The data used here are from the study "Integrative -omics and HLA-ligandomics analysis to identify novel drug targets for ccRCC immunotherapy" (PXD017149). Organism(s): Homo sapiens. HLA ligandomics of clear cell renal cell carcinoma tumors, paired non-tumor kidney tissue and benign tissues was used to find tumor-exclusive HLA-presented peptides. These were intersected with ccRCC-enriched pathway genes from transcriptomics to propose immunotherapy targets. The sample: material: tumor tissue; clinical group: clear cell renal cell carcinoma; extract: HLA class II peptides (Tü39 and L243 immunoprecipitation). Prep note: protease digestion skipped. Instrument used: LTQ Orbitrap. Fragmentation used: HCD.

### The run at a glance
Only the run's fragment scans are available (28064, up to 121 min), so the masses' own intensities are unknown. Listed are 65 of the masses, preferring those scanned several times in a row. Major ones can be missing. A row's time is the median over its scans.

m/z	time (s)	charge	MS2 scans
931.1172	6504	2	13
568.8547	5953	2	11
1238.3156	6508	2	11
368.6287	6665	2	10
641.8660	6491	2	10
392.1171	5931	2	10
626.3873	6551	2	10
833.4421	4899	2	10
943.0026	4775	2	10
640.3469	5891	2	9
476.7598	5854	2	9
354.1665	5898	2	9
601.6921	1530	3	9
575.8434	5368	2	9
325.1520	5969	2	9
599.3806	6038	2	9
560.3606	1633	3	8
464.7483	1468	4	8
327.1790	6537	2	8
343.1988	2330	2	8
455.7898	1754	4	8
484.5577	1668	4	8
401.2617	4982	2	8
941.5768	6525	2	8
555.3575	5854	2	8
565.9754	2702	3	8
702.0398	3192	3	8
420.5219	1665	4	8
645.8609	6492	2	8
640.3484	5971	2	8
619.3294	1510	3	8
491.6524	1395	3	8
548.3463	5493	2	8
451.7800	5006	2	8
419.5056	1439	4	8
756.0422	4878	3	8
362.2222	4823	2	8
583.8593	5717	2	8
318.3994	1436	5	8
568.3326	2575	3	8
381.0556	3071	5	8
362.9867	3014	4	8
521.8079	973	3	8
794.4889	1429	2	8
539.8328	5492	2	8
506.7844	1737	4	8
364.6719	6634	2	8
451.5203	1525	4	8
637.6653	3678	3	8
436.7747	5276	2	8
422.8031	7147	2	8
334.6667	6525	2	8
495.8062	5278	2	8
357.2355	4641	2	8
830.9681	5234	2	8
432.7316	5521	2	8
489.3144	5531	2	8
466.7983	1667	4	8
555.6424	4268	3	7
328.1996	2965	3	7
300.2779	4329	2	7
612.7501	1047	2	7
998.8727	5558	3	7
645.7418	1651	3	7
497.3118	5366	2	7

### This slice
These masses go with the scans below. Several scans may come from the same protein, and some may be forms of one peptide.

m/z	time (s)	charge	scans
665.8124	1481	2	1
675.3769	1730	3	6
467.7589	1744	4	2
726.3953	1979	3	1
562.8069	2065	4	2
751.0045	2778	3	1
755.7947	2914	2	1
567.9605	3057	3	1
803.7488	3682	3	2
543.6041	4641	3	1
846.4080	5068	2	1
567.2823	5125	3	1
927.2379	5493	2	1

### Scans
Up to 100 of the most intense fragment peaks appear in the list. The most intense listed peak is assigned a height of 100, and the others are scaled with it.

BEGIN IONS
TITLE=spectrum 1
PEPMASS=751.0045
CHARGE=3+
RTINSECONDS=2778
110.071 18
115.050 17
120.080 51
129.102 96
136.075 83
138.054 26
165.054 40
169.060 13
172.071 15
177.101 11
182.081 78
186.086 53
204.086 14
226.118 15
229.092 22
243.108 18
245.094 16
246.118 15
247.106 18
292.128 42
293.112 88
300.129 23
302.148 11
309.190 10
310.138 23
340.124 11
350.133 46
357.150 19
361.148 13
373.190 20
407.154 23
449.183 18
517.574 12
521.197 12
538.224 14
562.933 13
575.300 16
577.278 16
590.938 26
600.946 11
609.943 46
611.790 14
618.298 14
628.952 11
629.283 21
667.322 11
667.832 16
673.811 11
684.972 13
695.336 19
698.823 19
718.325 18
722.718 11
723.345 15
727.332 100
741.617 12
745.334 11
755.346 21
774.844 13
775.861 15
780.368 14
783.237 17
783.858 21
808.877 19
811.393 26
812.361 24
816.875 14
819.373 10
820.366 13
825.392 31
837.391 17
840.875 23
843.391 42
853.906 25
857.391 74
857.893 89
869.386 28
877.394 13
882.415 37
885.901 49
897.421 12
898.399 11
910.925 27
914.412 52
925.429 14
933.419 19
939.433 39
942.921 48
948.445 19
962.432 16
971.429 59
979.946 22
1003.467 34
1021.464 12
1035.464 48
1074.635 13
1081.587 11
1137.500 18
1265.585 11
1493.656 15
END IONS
Interpreted peaks: 182.081 y1 +Y; 310.138 y2 +Q; 538.224 y6; 302.148 b3 +FGP; 449.183 b4 +M(ox); 577.278 b5 +K; 611.790 b12^2+; 698.823 b14^2+ +SS; 727.332 b15^2+ +G; 775.861 b16^2+ +P; 857.391 b17^2+ +Y; 885.901 b18^2+ +G; 914.412 b19^2+ +G; 942.921 b20^2+ +G; 971.429 b21^2+ +G; 1035.464 b22^2+ +Q; 292.128 y2-H2O; 293.112 y2-NH3; 350.133 y3-NH3; 407.154 y4-NH3; 521.197 y6-NH3; 718.325 b15-H2O^2+; 877.394 b18-NH3^2+; 962.432 b21-H2O^2+; 177.101 a2; 172.071 GGG internal; 229.092 GGN internal; 243.108 GGQ internal; 300.129 GGGQ internal; 373.190 PM(ox)K internal; 120.080 imm. F; 136.075 imm. Y; 857.893 b17^2+ M+1
Possible identities:
  FGPM(ox)KGGNFGGRSSGPYGGGGQY, 99%
Source protein: Heterogeneous nuclear ribonucleoprotein A1 (HNRNPA1, P09651) (or a close relative)

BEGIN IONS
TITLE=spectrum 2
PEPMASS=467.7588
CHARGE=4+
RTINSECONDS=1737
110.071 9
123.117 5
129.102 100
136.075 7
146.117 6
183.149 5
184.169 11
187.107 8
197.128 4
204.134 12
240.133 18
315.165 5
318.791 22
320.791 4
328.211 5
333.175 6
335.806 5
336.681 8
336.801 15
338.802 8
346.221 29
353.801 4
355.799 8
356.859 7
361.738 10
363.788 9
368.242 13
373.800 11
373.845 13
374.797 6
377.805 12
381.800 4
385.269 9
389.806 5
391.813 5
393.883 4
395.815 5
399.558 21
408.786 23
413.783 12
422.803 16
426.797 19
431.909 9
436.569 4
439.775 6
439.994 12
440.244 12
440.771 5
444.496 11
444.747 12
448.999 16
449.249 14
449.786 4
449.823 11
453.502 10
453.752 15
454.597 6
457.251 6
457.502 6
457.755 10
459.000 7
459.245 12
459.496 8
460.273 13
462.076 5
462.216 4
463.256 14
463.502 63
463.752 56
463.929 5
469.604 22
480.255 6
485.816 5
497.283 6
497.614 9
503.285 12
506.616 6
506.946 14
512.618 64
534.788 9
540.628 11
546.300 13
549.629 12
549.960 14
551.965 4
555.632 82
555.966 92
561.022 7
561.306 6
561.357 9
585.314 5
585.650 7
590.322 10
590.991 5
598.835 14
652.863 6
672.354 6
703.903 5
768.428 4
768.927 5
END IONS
Interpreted peaks: 204.134 y2 +KG; 333.175 y3 +E; 462.216 y4 +E; 672.354 y6 +PL; 336.681 y6^2+; 590.991 y14^3+; 480.255 b4; 534.788 b8^2+; 356.859 b8^3+; 598.835 b9^2+ +K; 399.558 b9^3+; 431.909 b10^3+ +P; 703.903 b11^2+ +L; 469.604 b11^3+; 768.428 b12^2+ +E; 512.618 b12^3+; 555.632 b13^3+ +E; 187.107 y2-NH3; 315.165 y3-H2O; 590.322 b9-NH3^2+; 463.256 prec-H2O^4+; 463.502 prec-NH3^4+; 463.752 prec-NH3^4+ M+1; 555.966 b13^3+ M+1; 768.927 b12^2+ M+1
Possible identities:
  PPRERRFEKPLEEKG, 99%
Source protein: SERPINE1 mRNA-binding protein 1 (SERBP1, Q8NC51)

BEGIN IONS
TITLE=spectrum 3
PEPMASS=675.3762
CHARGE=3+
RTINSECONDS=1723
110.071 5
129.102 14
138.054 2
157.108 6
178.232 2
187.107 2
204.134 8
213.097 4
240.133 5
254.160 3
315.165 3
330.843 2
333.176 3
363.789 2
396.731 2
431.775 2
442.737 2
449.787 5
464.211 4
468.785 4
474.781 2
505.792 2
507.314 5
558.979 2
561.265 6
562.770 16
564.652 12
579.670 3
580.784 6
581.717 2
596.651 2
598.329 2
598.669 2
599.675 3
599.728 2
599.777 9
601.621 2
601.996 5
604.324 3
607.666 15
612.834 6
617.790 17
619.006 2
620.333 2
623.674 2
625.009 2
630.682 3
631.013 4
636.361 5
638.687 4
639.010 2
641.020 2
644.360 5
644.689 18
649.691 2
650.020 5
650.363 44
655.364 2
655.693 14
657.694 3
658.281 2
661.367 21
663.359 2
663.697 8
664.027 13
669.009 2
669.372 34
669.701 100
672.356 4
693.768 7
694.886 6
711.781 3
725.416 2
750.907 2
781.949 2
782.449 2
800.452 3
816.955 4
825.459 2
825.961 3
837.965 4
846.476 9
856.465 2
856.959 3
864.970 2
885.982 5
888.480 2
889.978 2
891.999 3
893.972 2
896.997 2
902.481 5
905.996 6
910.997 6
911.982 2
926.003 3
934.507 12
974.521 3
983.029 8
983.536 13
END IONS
Compared with scan 2, this peptide measures about 156.10 Da heavier. The peaks in common include that scan's y2, y3 and y6. Shifted by that mass, divided by the ion's charge: scan 2's b4 to 636.361 (b5 here), b8^2+ to 612.834 (b9^2+ here), b11^2+ to 781.949 (b12^2+ here), b12^2+ to 846.476 (b13^2+ here).
Interpreted peaks: 204.134 y2 +KG; 333.176 y3 +E; 672.356 y6 +PLE; 800.452 y7 +K; 694.886 y11^2+; 885.982 y14^2+ +PRE; 934.507 y15^2+ +P; 254.160 b2 +RP; 507.314 b4 +PR; 636.361 b5 +E; 396.731 b6^2+ +R; 474.781 b7^2+ +R; 612.834 b9^2+ +FE; 725.416 b11^2+ +KP; 781.949 b12^2+ +L; 846.476 b13^2+ +E; 910.997 b14^2+ +E; 187.107 y2-NH3; 315.165 y3-H2O; 782.449 y7-H2O; 926.003 y15-NH3^2+; 604.324 b9-NH3^2+; 837.965 b13-NH3^2+; 902.481 b14-NH3^2+; 669.372 prec-H2O^3+; 669.701 prec-NH3^3+
Possible identities:
  RPPRERRFEKPLEEKG, 99%
Source protein: SERPINE1 mRNA-binding protein 1 (SERBP1, Q8NC51)

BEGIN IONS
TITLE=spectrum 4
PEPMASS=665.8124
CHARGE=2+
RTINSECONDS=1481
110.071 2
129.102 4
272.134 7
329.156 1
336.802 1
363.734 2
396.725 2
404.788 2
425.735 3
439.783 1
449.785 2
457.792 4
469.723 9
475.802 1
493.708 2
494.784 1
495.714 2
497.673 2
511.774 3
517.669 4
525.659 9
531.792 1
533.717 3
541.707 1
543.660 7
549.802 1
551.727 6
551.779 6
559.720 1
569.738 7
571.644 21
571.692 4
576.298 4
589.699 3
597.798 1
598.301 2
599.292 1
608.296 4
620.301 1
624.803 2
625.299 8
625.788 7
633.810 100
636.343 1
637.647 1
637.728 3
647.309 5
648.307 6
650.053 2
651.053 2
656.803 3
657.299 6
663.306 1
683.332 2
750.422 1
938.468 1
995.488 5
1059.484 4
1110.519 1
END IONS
Interpreted peaks: 1059.484 y10; 272.134 b2 +RD; 329.156 b3 +G; 636.343 b6 +PPL; 396.725 b7^2+ +R; 599.292 b11^2+; 938.468 y9-CH4SO; 995.488 y10-CH4SO; 1110.519 y11-CH4SO; 633.810 prec-CH4SO^2+; 656.803 prec-H2O^2+; 657.299 prec-NH3^2+
Possible identities:
  RDGPPLRGSNM(ox)D, 90%
Source protein: Eukaryotic translation initiation factor 4H (EIF4H, Q15056)

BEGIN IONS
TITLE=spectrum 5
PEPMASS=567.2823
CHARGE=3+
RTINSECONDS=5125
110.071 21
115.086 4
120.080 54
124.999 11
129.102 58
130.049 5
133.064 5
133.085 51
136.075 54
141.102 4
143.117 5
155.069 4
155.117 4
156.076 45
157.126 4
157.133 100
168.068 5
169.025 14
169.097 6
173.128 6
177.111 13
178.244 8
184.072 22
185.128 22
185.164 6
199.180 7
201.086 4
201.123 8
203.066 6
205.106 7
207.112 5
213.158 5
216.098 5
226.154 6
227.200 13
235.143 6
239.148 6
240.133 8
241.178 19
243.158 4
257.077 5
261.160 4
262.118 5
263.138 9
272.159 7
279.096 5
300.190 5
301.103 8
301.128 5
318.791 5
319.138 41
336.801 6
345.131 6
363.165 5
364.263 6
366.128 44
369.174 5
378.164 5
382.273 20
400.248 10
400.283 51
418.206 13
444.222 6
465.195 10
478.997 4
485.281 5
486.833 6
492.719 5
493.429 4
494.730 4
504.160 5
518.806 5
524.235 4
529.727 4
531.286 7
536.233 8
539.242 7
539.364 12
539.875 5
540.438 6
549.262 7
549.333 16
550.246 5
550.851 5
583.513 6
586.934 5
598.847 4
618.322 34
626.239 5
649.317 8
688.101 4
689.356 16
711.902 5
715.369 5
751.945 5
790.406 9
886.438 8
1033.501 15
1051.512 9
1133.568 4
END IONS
Interpreted peaks: 156.076 y1 +H; 319.138 y2 +Y; 418.206 y3 +V; 531.286 y4 +L; 618.322 y5 +S; 689.356 y6 +A; 790.406 y7 +T; 1051.512 y9 +FN; 185.128 b2 +AI; 272.159 b3 +S; 550.246 b5 +DY; 649.317 b6 +V; 301.128 y2-H2O; 886.438 y8-H2O; 1033.501 y9-H2O; 369.174 b4-H2O; 157.133 a2; 173.128 IS-CO internal; 185.164 LV-CO internal; 201.123 IS internal; 203.066 SD internal; 213.158 LV internal; 216.098 NT internal; 235.143 YV-CO internal; 262.118 FN internal; 263.138 YV internal; 279.096 DY internal; 300.190 SLV internal; 363.165 FNT internal; 366.128 SDY internal; 378.164 DYV internal; 465.195 SDYV internal; 110.071 imm. H; 120.080 imm. F; 136.075 imm. Y
Possible identities:
  AISDYVFNTASLVYH, 99%
Source protein: Lipopolysaccharide-binding protein (LBP, P18428)

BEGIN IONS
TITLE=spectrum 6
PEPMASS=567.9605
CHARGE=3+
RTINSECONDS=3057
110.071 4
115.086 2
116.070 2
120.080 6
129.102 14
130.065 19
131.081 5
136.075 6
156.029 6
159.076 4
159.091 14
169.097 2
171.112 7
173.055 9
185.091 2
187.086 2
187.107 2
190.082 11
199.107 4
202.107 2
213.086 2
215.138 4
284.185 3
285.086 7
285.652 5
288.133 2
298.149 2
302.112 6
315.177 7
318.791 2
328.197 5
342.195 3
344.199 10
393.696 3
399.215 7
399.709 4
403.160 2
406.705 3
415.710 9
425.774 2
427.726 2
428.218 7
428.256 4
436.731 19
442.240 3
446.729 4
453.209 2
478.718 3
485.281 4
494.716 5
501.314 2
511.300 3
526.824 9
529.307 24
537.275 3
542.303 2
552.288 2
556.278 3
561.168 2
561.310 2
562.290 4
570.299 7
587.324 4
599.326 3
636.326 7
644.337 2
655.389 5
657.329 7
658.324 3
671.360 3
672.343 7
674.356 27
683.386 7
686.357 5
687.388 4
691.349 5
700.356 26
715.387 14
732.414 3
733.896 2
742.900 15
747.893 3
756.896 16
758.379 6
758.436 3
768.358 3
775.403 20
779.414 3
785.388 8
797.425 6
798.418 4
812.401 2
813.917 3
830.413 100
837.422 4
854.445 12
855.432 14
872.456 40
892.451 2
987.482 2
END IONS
Interpreted peaks: 190.082 y2 +NG; 587.324 y5 +RQI; 674.356 y6 +S; 775.403 y7 +T; 872.456 y8 +P; 436.731 y8^2+; 987.482 y9 +D; 159.076 b2 +SA; 315.177 b3 +R; 428.256 b4 +L; 529.307 b5 +T; 715.387 b6 +W; 830.413 b7 +D; 415.710 b7^2+; 636.326 b11^2+; 700.356 b12^2+ +Q; 756.896 b13^2+ +I; 813.917 b14^2+ +N; 173.055 y2-NH3; 570.299 y5-NH3; 285.652 y5-NH3^2+; 657.329 y6-NH3; 758.379 y7-NH3; 854.445 y8-H2O; 855.432 y8-NH3; 427.726 y8-H2O^2+; 428.218 y8-NH3^2+; 298.149 b3-NH3; 511.300 b5-H2O; 812.401 b7-H2O; 406.705 b7-H2O^2+; 691.349 b12-H2O^2+; 747.893 b13-H2O^2+; 131.081 a2; 501.314 a5; 687.388 a6; 171.112 PT-CO internal; 185.091 DP-CO internal; 199.107 PT internal; 213.086 DP internal; 215.138 LT internal; 288.133 TW internal; 302.112 WD internal; 403.160 TWD internal; 442.240 PTSR internal; 485.281 SRQI internal; 683.386 PTSRQI internal; 159.091 imm. W
Possible identities:
  SARLTWDPTSRQING, 99%
Source protein: Collagen alpha-1(XIV) chain (COL14A1, Q05707)

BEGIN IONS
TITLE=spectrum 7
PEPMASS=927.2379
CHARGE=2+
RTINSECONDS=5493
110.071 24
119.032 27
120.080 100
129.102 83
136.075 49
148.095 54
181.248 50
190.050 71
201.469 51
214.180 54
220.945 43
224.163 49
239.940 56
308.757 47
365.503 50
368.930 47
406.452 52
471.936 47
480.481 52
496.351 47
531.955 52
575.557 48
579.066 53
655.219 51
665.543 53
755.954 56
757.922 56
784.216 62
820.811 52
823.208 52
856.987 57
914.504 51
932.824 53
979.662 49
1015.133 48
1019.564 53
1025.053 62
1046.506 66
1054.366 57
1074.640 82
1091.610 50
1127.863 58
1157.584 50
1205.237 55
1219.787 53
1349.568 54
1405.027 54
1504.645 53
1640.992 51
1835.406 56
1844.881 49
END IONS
Interpreted peaks: none
Possible identities: unassigned

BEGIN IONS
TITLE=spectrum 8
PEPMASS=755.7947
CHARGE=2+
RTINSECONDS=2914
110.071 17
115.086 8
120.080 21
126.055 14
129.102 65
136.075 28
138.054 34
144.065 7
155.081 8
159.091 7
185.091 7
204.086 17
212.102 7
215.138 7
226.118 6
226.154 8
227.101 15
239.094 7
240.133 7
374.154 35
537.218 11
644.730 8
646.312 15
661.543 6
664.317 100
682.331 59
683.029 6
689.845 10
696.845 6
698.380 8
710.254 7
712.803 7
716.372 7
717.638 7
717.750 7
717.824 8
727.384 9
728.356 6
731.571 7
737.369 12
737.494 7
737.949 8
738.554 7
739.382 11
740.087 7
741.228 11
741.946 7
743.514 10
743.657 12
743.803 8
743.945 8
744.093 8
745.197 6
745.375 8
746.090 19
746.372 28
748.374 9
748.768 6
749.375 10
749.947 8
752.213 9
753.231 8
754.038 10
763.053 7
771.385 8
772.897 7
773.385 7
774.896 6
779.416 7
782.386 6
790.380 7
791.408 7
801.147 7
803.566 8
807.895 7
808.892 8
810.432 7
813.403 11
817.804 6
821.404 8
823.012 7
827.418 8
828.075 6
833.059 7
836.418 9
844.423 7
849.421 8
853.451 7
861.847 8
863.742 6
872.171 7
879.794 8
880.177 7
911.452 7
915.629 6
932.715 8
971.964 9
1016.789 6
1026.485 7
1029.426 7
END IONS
Interpreted peaks: none
Possible identities: unknown

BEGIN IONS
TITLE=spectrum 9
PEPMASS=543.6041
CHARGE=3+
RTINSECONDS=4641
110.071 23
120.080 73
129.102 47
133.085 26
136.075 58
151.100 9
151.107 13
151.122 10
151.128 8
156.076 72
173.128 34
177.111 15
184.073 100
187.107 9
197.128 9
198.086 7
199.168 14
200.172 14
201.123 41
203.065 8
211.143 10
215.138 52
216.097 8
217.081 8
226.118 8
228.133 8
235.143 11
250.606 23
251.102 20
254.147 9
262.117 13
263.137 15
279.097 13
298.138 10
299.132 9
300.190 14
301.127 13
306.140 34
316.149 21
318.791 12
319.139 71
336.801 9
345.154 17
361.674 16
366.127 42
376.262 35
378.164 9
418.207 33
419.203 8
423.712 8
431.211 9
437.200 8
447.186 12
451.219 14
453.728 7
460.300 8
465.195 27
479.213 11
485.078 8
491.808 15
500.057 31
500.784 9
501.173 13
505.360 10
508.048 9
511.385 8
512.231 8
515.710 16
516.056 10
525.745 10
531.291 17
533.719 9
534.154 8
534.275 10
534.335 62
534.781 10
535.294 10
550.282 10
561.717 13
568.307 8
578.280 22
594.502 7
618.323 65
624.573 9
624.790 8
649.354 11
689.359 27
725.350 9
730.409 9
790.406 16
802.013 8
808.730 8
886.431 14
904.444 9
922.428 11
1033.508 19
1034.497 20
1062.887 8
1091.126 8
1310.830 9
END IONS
Compared with scan 5, this peptide measures about 71.03 Da lighter. The peaks in common include that scan's y1, y2, y3, y4, y5, y6 and y7. Shifted by that mass: that scan's b3 to 201.123 (b2 here), b5 to 479.213 (b4 here), b6 to 578.280 (b5 here).
Interpreted peaks: 156.076 y1 +H; 319.139 y2 +Y; 418.207 y3 +V; 531.291 y4 +L; 618.323 y5 +S; 689.359 y6 +A; 790.406 y7 +T; 904.444 y8 +N; 201.123 b2 +IS; 316.149 b3 +D; 479.213 b4 +Y; 578.280 b5 +V; 725.350 b6 +F; 301.127 y2-H2O; 886.431 y8-H2O; 1033.508 y9-H2O; 1034.497 y9-NH3; 298.138 b3-H2O; 922.428 b8-H2O; 173.128 a2; 451.219 a4; 550.282 a5; 300.190 SLV internal; 366.127 SDY internal; 378.164 DYV internal; 465.195 SDYV internal; 110.071 imm. H; 120.080 imm. F; 136.075 imm. Y
Possible identities:
  ISDYVFNTASLVYH, 99%
Source protein: Lipopolysaccharide-binding protein (LBP, P18428)

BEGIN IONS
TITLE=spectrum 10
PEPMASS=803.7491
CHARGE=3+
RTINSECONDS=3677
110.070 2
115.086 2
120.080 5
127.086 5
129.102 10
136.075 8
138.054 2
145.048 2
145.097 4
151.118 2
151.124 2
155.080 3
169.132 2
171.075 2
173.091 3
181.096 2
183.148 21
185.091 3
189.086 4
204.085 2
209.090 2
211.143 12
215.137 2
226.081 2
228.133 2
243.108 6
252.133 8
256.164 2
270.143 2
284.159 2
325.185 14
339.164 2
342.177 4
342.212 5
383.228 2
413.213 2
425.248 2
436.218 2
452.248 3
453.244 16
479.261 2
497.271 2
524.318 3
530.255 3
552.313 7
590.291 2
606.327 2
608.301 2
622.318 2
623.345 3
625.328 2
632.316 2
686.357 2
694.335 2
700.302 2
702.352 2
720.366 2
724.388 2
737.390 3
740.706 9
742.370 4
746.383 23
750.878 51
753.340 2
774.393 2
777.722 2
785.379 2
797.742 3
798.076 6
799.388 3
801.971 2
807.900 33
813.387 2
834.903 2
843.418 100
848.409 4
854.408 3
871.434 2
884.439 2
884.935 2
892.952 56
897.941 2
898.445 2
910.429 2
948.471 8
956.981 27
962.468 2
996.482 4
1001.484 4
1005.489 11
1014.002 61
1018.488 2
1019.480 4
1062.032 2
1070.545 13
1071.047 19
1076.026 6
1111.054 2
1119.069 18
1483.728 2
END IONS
Interpreted peaks: 530.255 y4; 686.357 y5 +R; 871.434 y8 +GGA; 436.218 y8^2+; 702.352 y13^2+; 750.878 y14^2+ +P; 807.900 y15^2+ +N; 843.418 y16^2+ +A; 892.952 y17^2+ +V; 956.981 y18^2+ +Q; 1014.002 y19^2+ +N; 1070.545 y20^2+ +L; 1119.069 y21^2+ +P; 746.383 y21^3+; 173.091 b2 +AT; 270.143 b3 +P; 383.228 b4 +L; 497.271 b5 +N; 625.328 b6 +Q; 854.408 y8-NH3; 1001.484 y9-NH3; 1483.728 y14-NH3; 742.370 y14-NH3^2+; 799.388 y15-NH3^2+; 834.903 y16-NH3^2+; 884.439 y17-NH3^2+; 948.471 y18-NH3^2+; 1005.489 y19-NH3^2+; 1062.032 y20-NH3^2+; 155.080 b2-H2O; 252.133 b3-H2O; 479.261 b5-H2O; 608.301 b6-NH3; 145.097 a2; 797.742 prec-H2O^3+; 798.076 prec-NH3^3+; 183.148 PL-CO internal; 211.143 PL internal; 228.133 LN internal; 243.108 NQ internal; 325.185 PLN internal; 342.177 NQV internal; 413.213 NQVA internal; 453.244 PLNQ internal; 552.313 PLNQV internal; 623.345 PLNQVA internal; 120.080 imm. F; 884.935 y17-NH3^2+ M+1; 1071.047 y20^2+ M+1
Possible identities:
  ATPLNQVANPNSAIFGGARPREE, 99%
Source protein: Eukaryotic translation initiation factor 4H (EIF4H, Q15056)

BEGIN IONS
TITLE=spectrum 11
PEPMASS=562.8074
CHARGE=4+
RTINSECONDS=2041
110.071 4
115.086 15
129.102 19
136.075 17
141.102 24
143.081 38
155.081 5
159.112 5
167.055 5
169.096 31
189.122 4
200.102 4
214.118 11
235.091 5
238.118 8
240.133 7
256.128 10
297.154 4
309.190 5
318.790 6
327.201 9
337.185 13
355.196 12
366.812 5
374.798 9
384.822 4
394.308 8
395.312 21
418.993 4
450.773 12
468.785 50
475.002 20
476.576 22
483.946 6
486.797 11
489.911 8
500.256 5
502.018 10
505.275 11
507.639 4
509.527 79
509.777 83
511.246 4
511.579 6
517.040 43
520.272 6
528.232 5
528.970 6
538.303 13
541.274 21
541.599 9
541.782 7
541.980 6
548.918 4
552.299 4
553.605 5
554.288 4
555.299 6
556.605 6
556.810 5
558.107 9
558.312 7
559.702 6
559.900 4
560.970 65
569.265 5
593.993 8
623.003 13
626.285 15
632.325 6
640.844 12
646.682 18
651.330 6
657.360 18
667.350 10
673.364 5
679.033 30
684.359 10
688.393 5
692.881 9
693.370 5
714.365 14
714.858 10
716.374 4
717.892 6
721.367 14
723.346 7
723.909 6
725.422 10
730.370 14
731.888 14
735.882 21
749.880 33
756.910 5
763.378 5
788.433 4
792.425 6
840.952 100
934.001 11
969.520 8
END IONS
Interpreted peaks: 235.091 y2 +SE; 632.325 y6; 657.360 y12^2+; 692.881 y13^2+ +A; 756.910 y14^2+ +Q; 792.425 y15^2+ +A; 840.952 y16^2+ +P; 560.970 y16^3+; 593.993 y17^3+ +V; 934.001 y18^2+ +S; 623.003 y18^3+; 969.520 y19^2+ +A; 646.682 y19^3+; 679.033 y20^3+ +P; 509.527 y20^4+; 143.081 b2 +AA; 214.118 b3 +A; 684.359 y13-NH3^2+; 115.086 a2; 238.118 PAS-H2O internal; 240.133 AAP internal; 256.128 PAS internal; 297.154 PAQ internal; 309.190 PTK-H2O internal; 327.201 PTK internal; 355.196 PASV internal; 509.777 y20^4+ M+1
Possible identities:
  AAAPASVPAQAPKRTQAPTKASE, 99%
Source protein: Large ribosomal subunit protein eL29 (RPL29, P47914)

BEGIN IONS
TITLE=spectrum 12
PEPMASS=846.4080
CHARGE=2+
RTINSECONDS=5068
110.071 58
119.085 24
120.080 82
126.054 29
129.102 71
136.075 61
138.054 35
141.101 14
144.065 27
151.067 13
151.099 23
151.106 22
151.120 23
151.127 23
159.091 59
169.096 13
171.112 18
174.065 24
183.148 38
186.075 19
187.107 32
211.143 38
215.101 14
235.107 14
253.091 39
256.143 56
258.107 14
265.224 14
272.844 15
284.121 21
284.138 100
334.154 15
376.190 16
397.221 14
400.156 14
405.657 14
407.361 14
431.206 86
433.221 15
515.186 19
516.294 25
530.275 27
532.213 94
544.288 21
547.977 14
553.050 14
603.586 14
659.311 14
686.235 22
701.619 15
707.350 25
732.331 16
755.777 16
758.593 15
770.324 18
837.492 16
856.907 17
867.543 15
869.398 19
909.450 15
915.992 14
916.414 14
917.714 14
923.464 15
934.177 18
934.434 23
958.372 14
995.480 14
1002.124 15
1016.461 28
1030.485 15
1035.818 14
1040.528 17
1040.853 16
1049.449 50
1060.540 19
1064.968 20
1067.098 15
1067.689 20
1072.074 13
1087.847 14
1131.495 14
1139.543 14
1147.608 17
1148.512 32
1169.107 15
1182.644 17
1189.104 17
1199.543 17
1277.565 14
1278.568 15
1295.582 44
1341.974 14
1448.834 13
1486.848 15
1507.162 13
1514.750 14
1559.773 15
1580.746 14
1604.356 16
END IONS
Interpreted peaks: 532.213 y4; 1049.449 y9; 1148.512 y10 +V; 1295.582 y11 +F; 211.143 b2 +IP; 397.221 b3 +W; 544.288 b4 +F; 515.186 y4-NH3; 1131.495 y10-NH3; 1277.565 y11-H2O; 1278.568 y11-NH3; 732.331 y12-H2O^2+; 183.148 a2; 516.294 a4; 400.156 HDF internal; 431.206 PWF internal; 433.221 WFV internal; 530.275 PWFV internal; 110.071 imm. H; 120.080 imm. F; 159.091 imm. W
Possible identities:
  IPWFVSDTTIHDFN, 90%
Source protein: Damage-control phosphatase ARMT1 (ARMT1, Q9H993)

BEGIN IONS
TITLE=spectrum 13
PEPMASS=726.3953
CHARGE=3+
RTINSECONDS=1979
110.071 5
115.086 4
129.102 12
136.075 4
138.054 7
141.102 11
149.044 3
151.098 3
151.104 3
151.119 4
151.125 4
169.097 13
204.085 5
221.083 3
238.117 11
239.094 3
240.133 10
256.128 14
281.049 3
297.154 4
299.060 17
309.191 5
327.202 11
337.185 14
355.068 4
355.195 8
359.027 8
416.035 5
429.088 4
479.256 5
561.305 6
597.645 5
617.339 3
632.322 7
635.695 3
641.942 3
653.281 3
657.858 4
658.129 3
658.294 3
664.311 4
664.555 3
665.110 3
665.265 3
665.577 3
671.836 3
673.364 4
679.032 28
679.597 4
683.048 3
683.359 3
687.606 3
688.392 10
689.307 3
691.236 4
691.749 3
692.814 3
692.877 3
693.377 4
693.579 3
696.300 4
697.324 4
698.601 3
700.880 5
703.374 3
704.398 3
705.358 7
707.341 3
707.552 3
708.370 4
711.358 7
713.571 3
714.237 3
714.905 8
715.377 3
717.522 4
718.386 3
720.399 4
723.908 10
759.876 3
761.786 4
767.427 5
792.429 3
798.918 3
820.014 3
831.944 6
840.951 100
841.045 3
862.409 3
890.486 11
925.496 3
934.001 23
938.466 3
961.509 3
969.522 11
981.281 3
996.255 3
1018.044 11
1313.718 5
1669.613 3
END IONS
Against scan 11, this peptide measures about 71.04 Da lighter. Recurring here: that scan's y6, y13^2+, y15^2+, y16^2+, y18^2+, y19^2+ and y20^3+.
Interpreted peaks: 632.322 y6; 1313.718 y12; 692.877 y13^2+ +A; 792.429 y15^2+ +AQ; 840.951 y16^2+ +P; 890.486 y17^2+ +V; 934.001 y18^2+ +S; 969.522 y19^2+ +A; 1018.044 y20^2+ +P; 679.032 y20^3+; 240.133 b3 +AAP; 961.509 b11; 831.944 y16-H2O^2+; 925.496 y18-NH3^2+; 479.256 b6-H2O; 115.086 a2; 238.117 PAS-H2O internal; 256.128 PAS internal; 297.154 PAQ internal; 309.191 PTK-H2O internal; 327.202 PTK internal; 355.195 PASV internal; 693.377 y13^2+ M+1
Possible identities:
  AAPASVPAQAPKRTQAPTKASE, 99%
Source protein: Large ribosomal subunit protein eL29 (RPL29, P47914)

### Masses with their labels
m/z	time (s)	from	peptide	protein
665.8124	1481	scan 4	RDGPPLRGSNM(ox)D	EIF4H
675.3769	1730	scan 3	RPPRERRFEKPLEEKG	SERBP1
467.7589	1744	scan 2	PPRERRFEKPLEEKG	SERBP1
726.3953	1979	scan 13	AAPASVPAQAPKRTQAPTKASE	RPL29
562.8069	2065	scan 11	AAAPASVPAQAPKRTQAPTKASE	RPL29
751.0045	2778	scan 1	FGPM(ox)KGGNFGGRSSGPYGGGGQY	HNRNPA1 (or a close relative)
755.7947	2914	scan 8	unknown	-
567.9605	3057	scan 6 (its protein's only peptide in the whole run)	SARLTWDPTSRQING	COL14A1 (rests on one peptide)
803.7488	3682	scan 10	ATPLNQVANPNSAIFGGARPREE	EIF4H
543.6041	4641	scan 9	ISDYVFNTASLVYH	LBP
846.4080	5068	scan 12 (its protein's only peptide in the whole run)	IPWFVSDTTIHDFN	ARMT1 (rests on one peptide)
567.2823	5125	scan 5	AISDYVFNTASLVYH	LBP
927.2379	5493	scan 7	unknown	-

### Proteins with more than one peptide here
- Scans 2 and 3: 2 peptides of SERPINE1 mRNA-binding protein 1 (SERBP1, Q8NC51). These scans cover residues 131-146 of its 408 residues.
- Scans 4 and 10: 2 peptides of Eukaryotic translation initiation factor 4H (EIF4H, Q15056). These scans cover residues 185-196 and 219-241 of its 248 residues.
- Scans 5 and 9: 2 peptides of Lipopolysaccharide-binding protein (LBP, P18428). These scans cover residues 280-294 of its 481 residues.
- Scans 11 and 13: 2 peptides of Large ribosomal subunit protein eL29 (RPL29, P47914). These scans cover residues 137-159 of its 159 residues.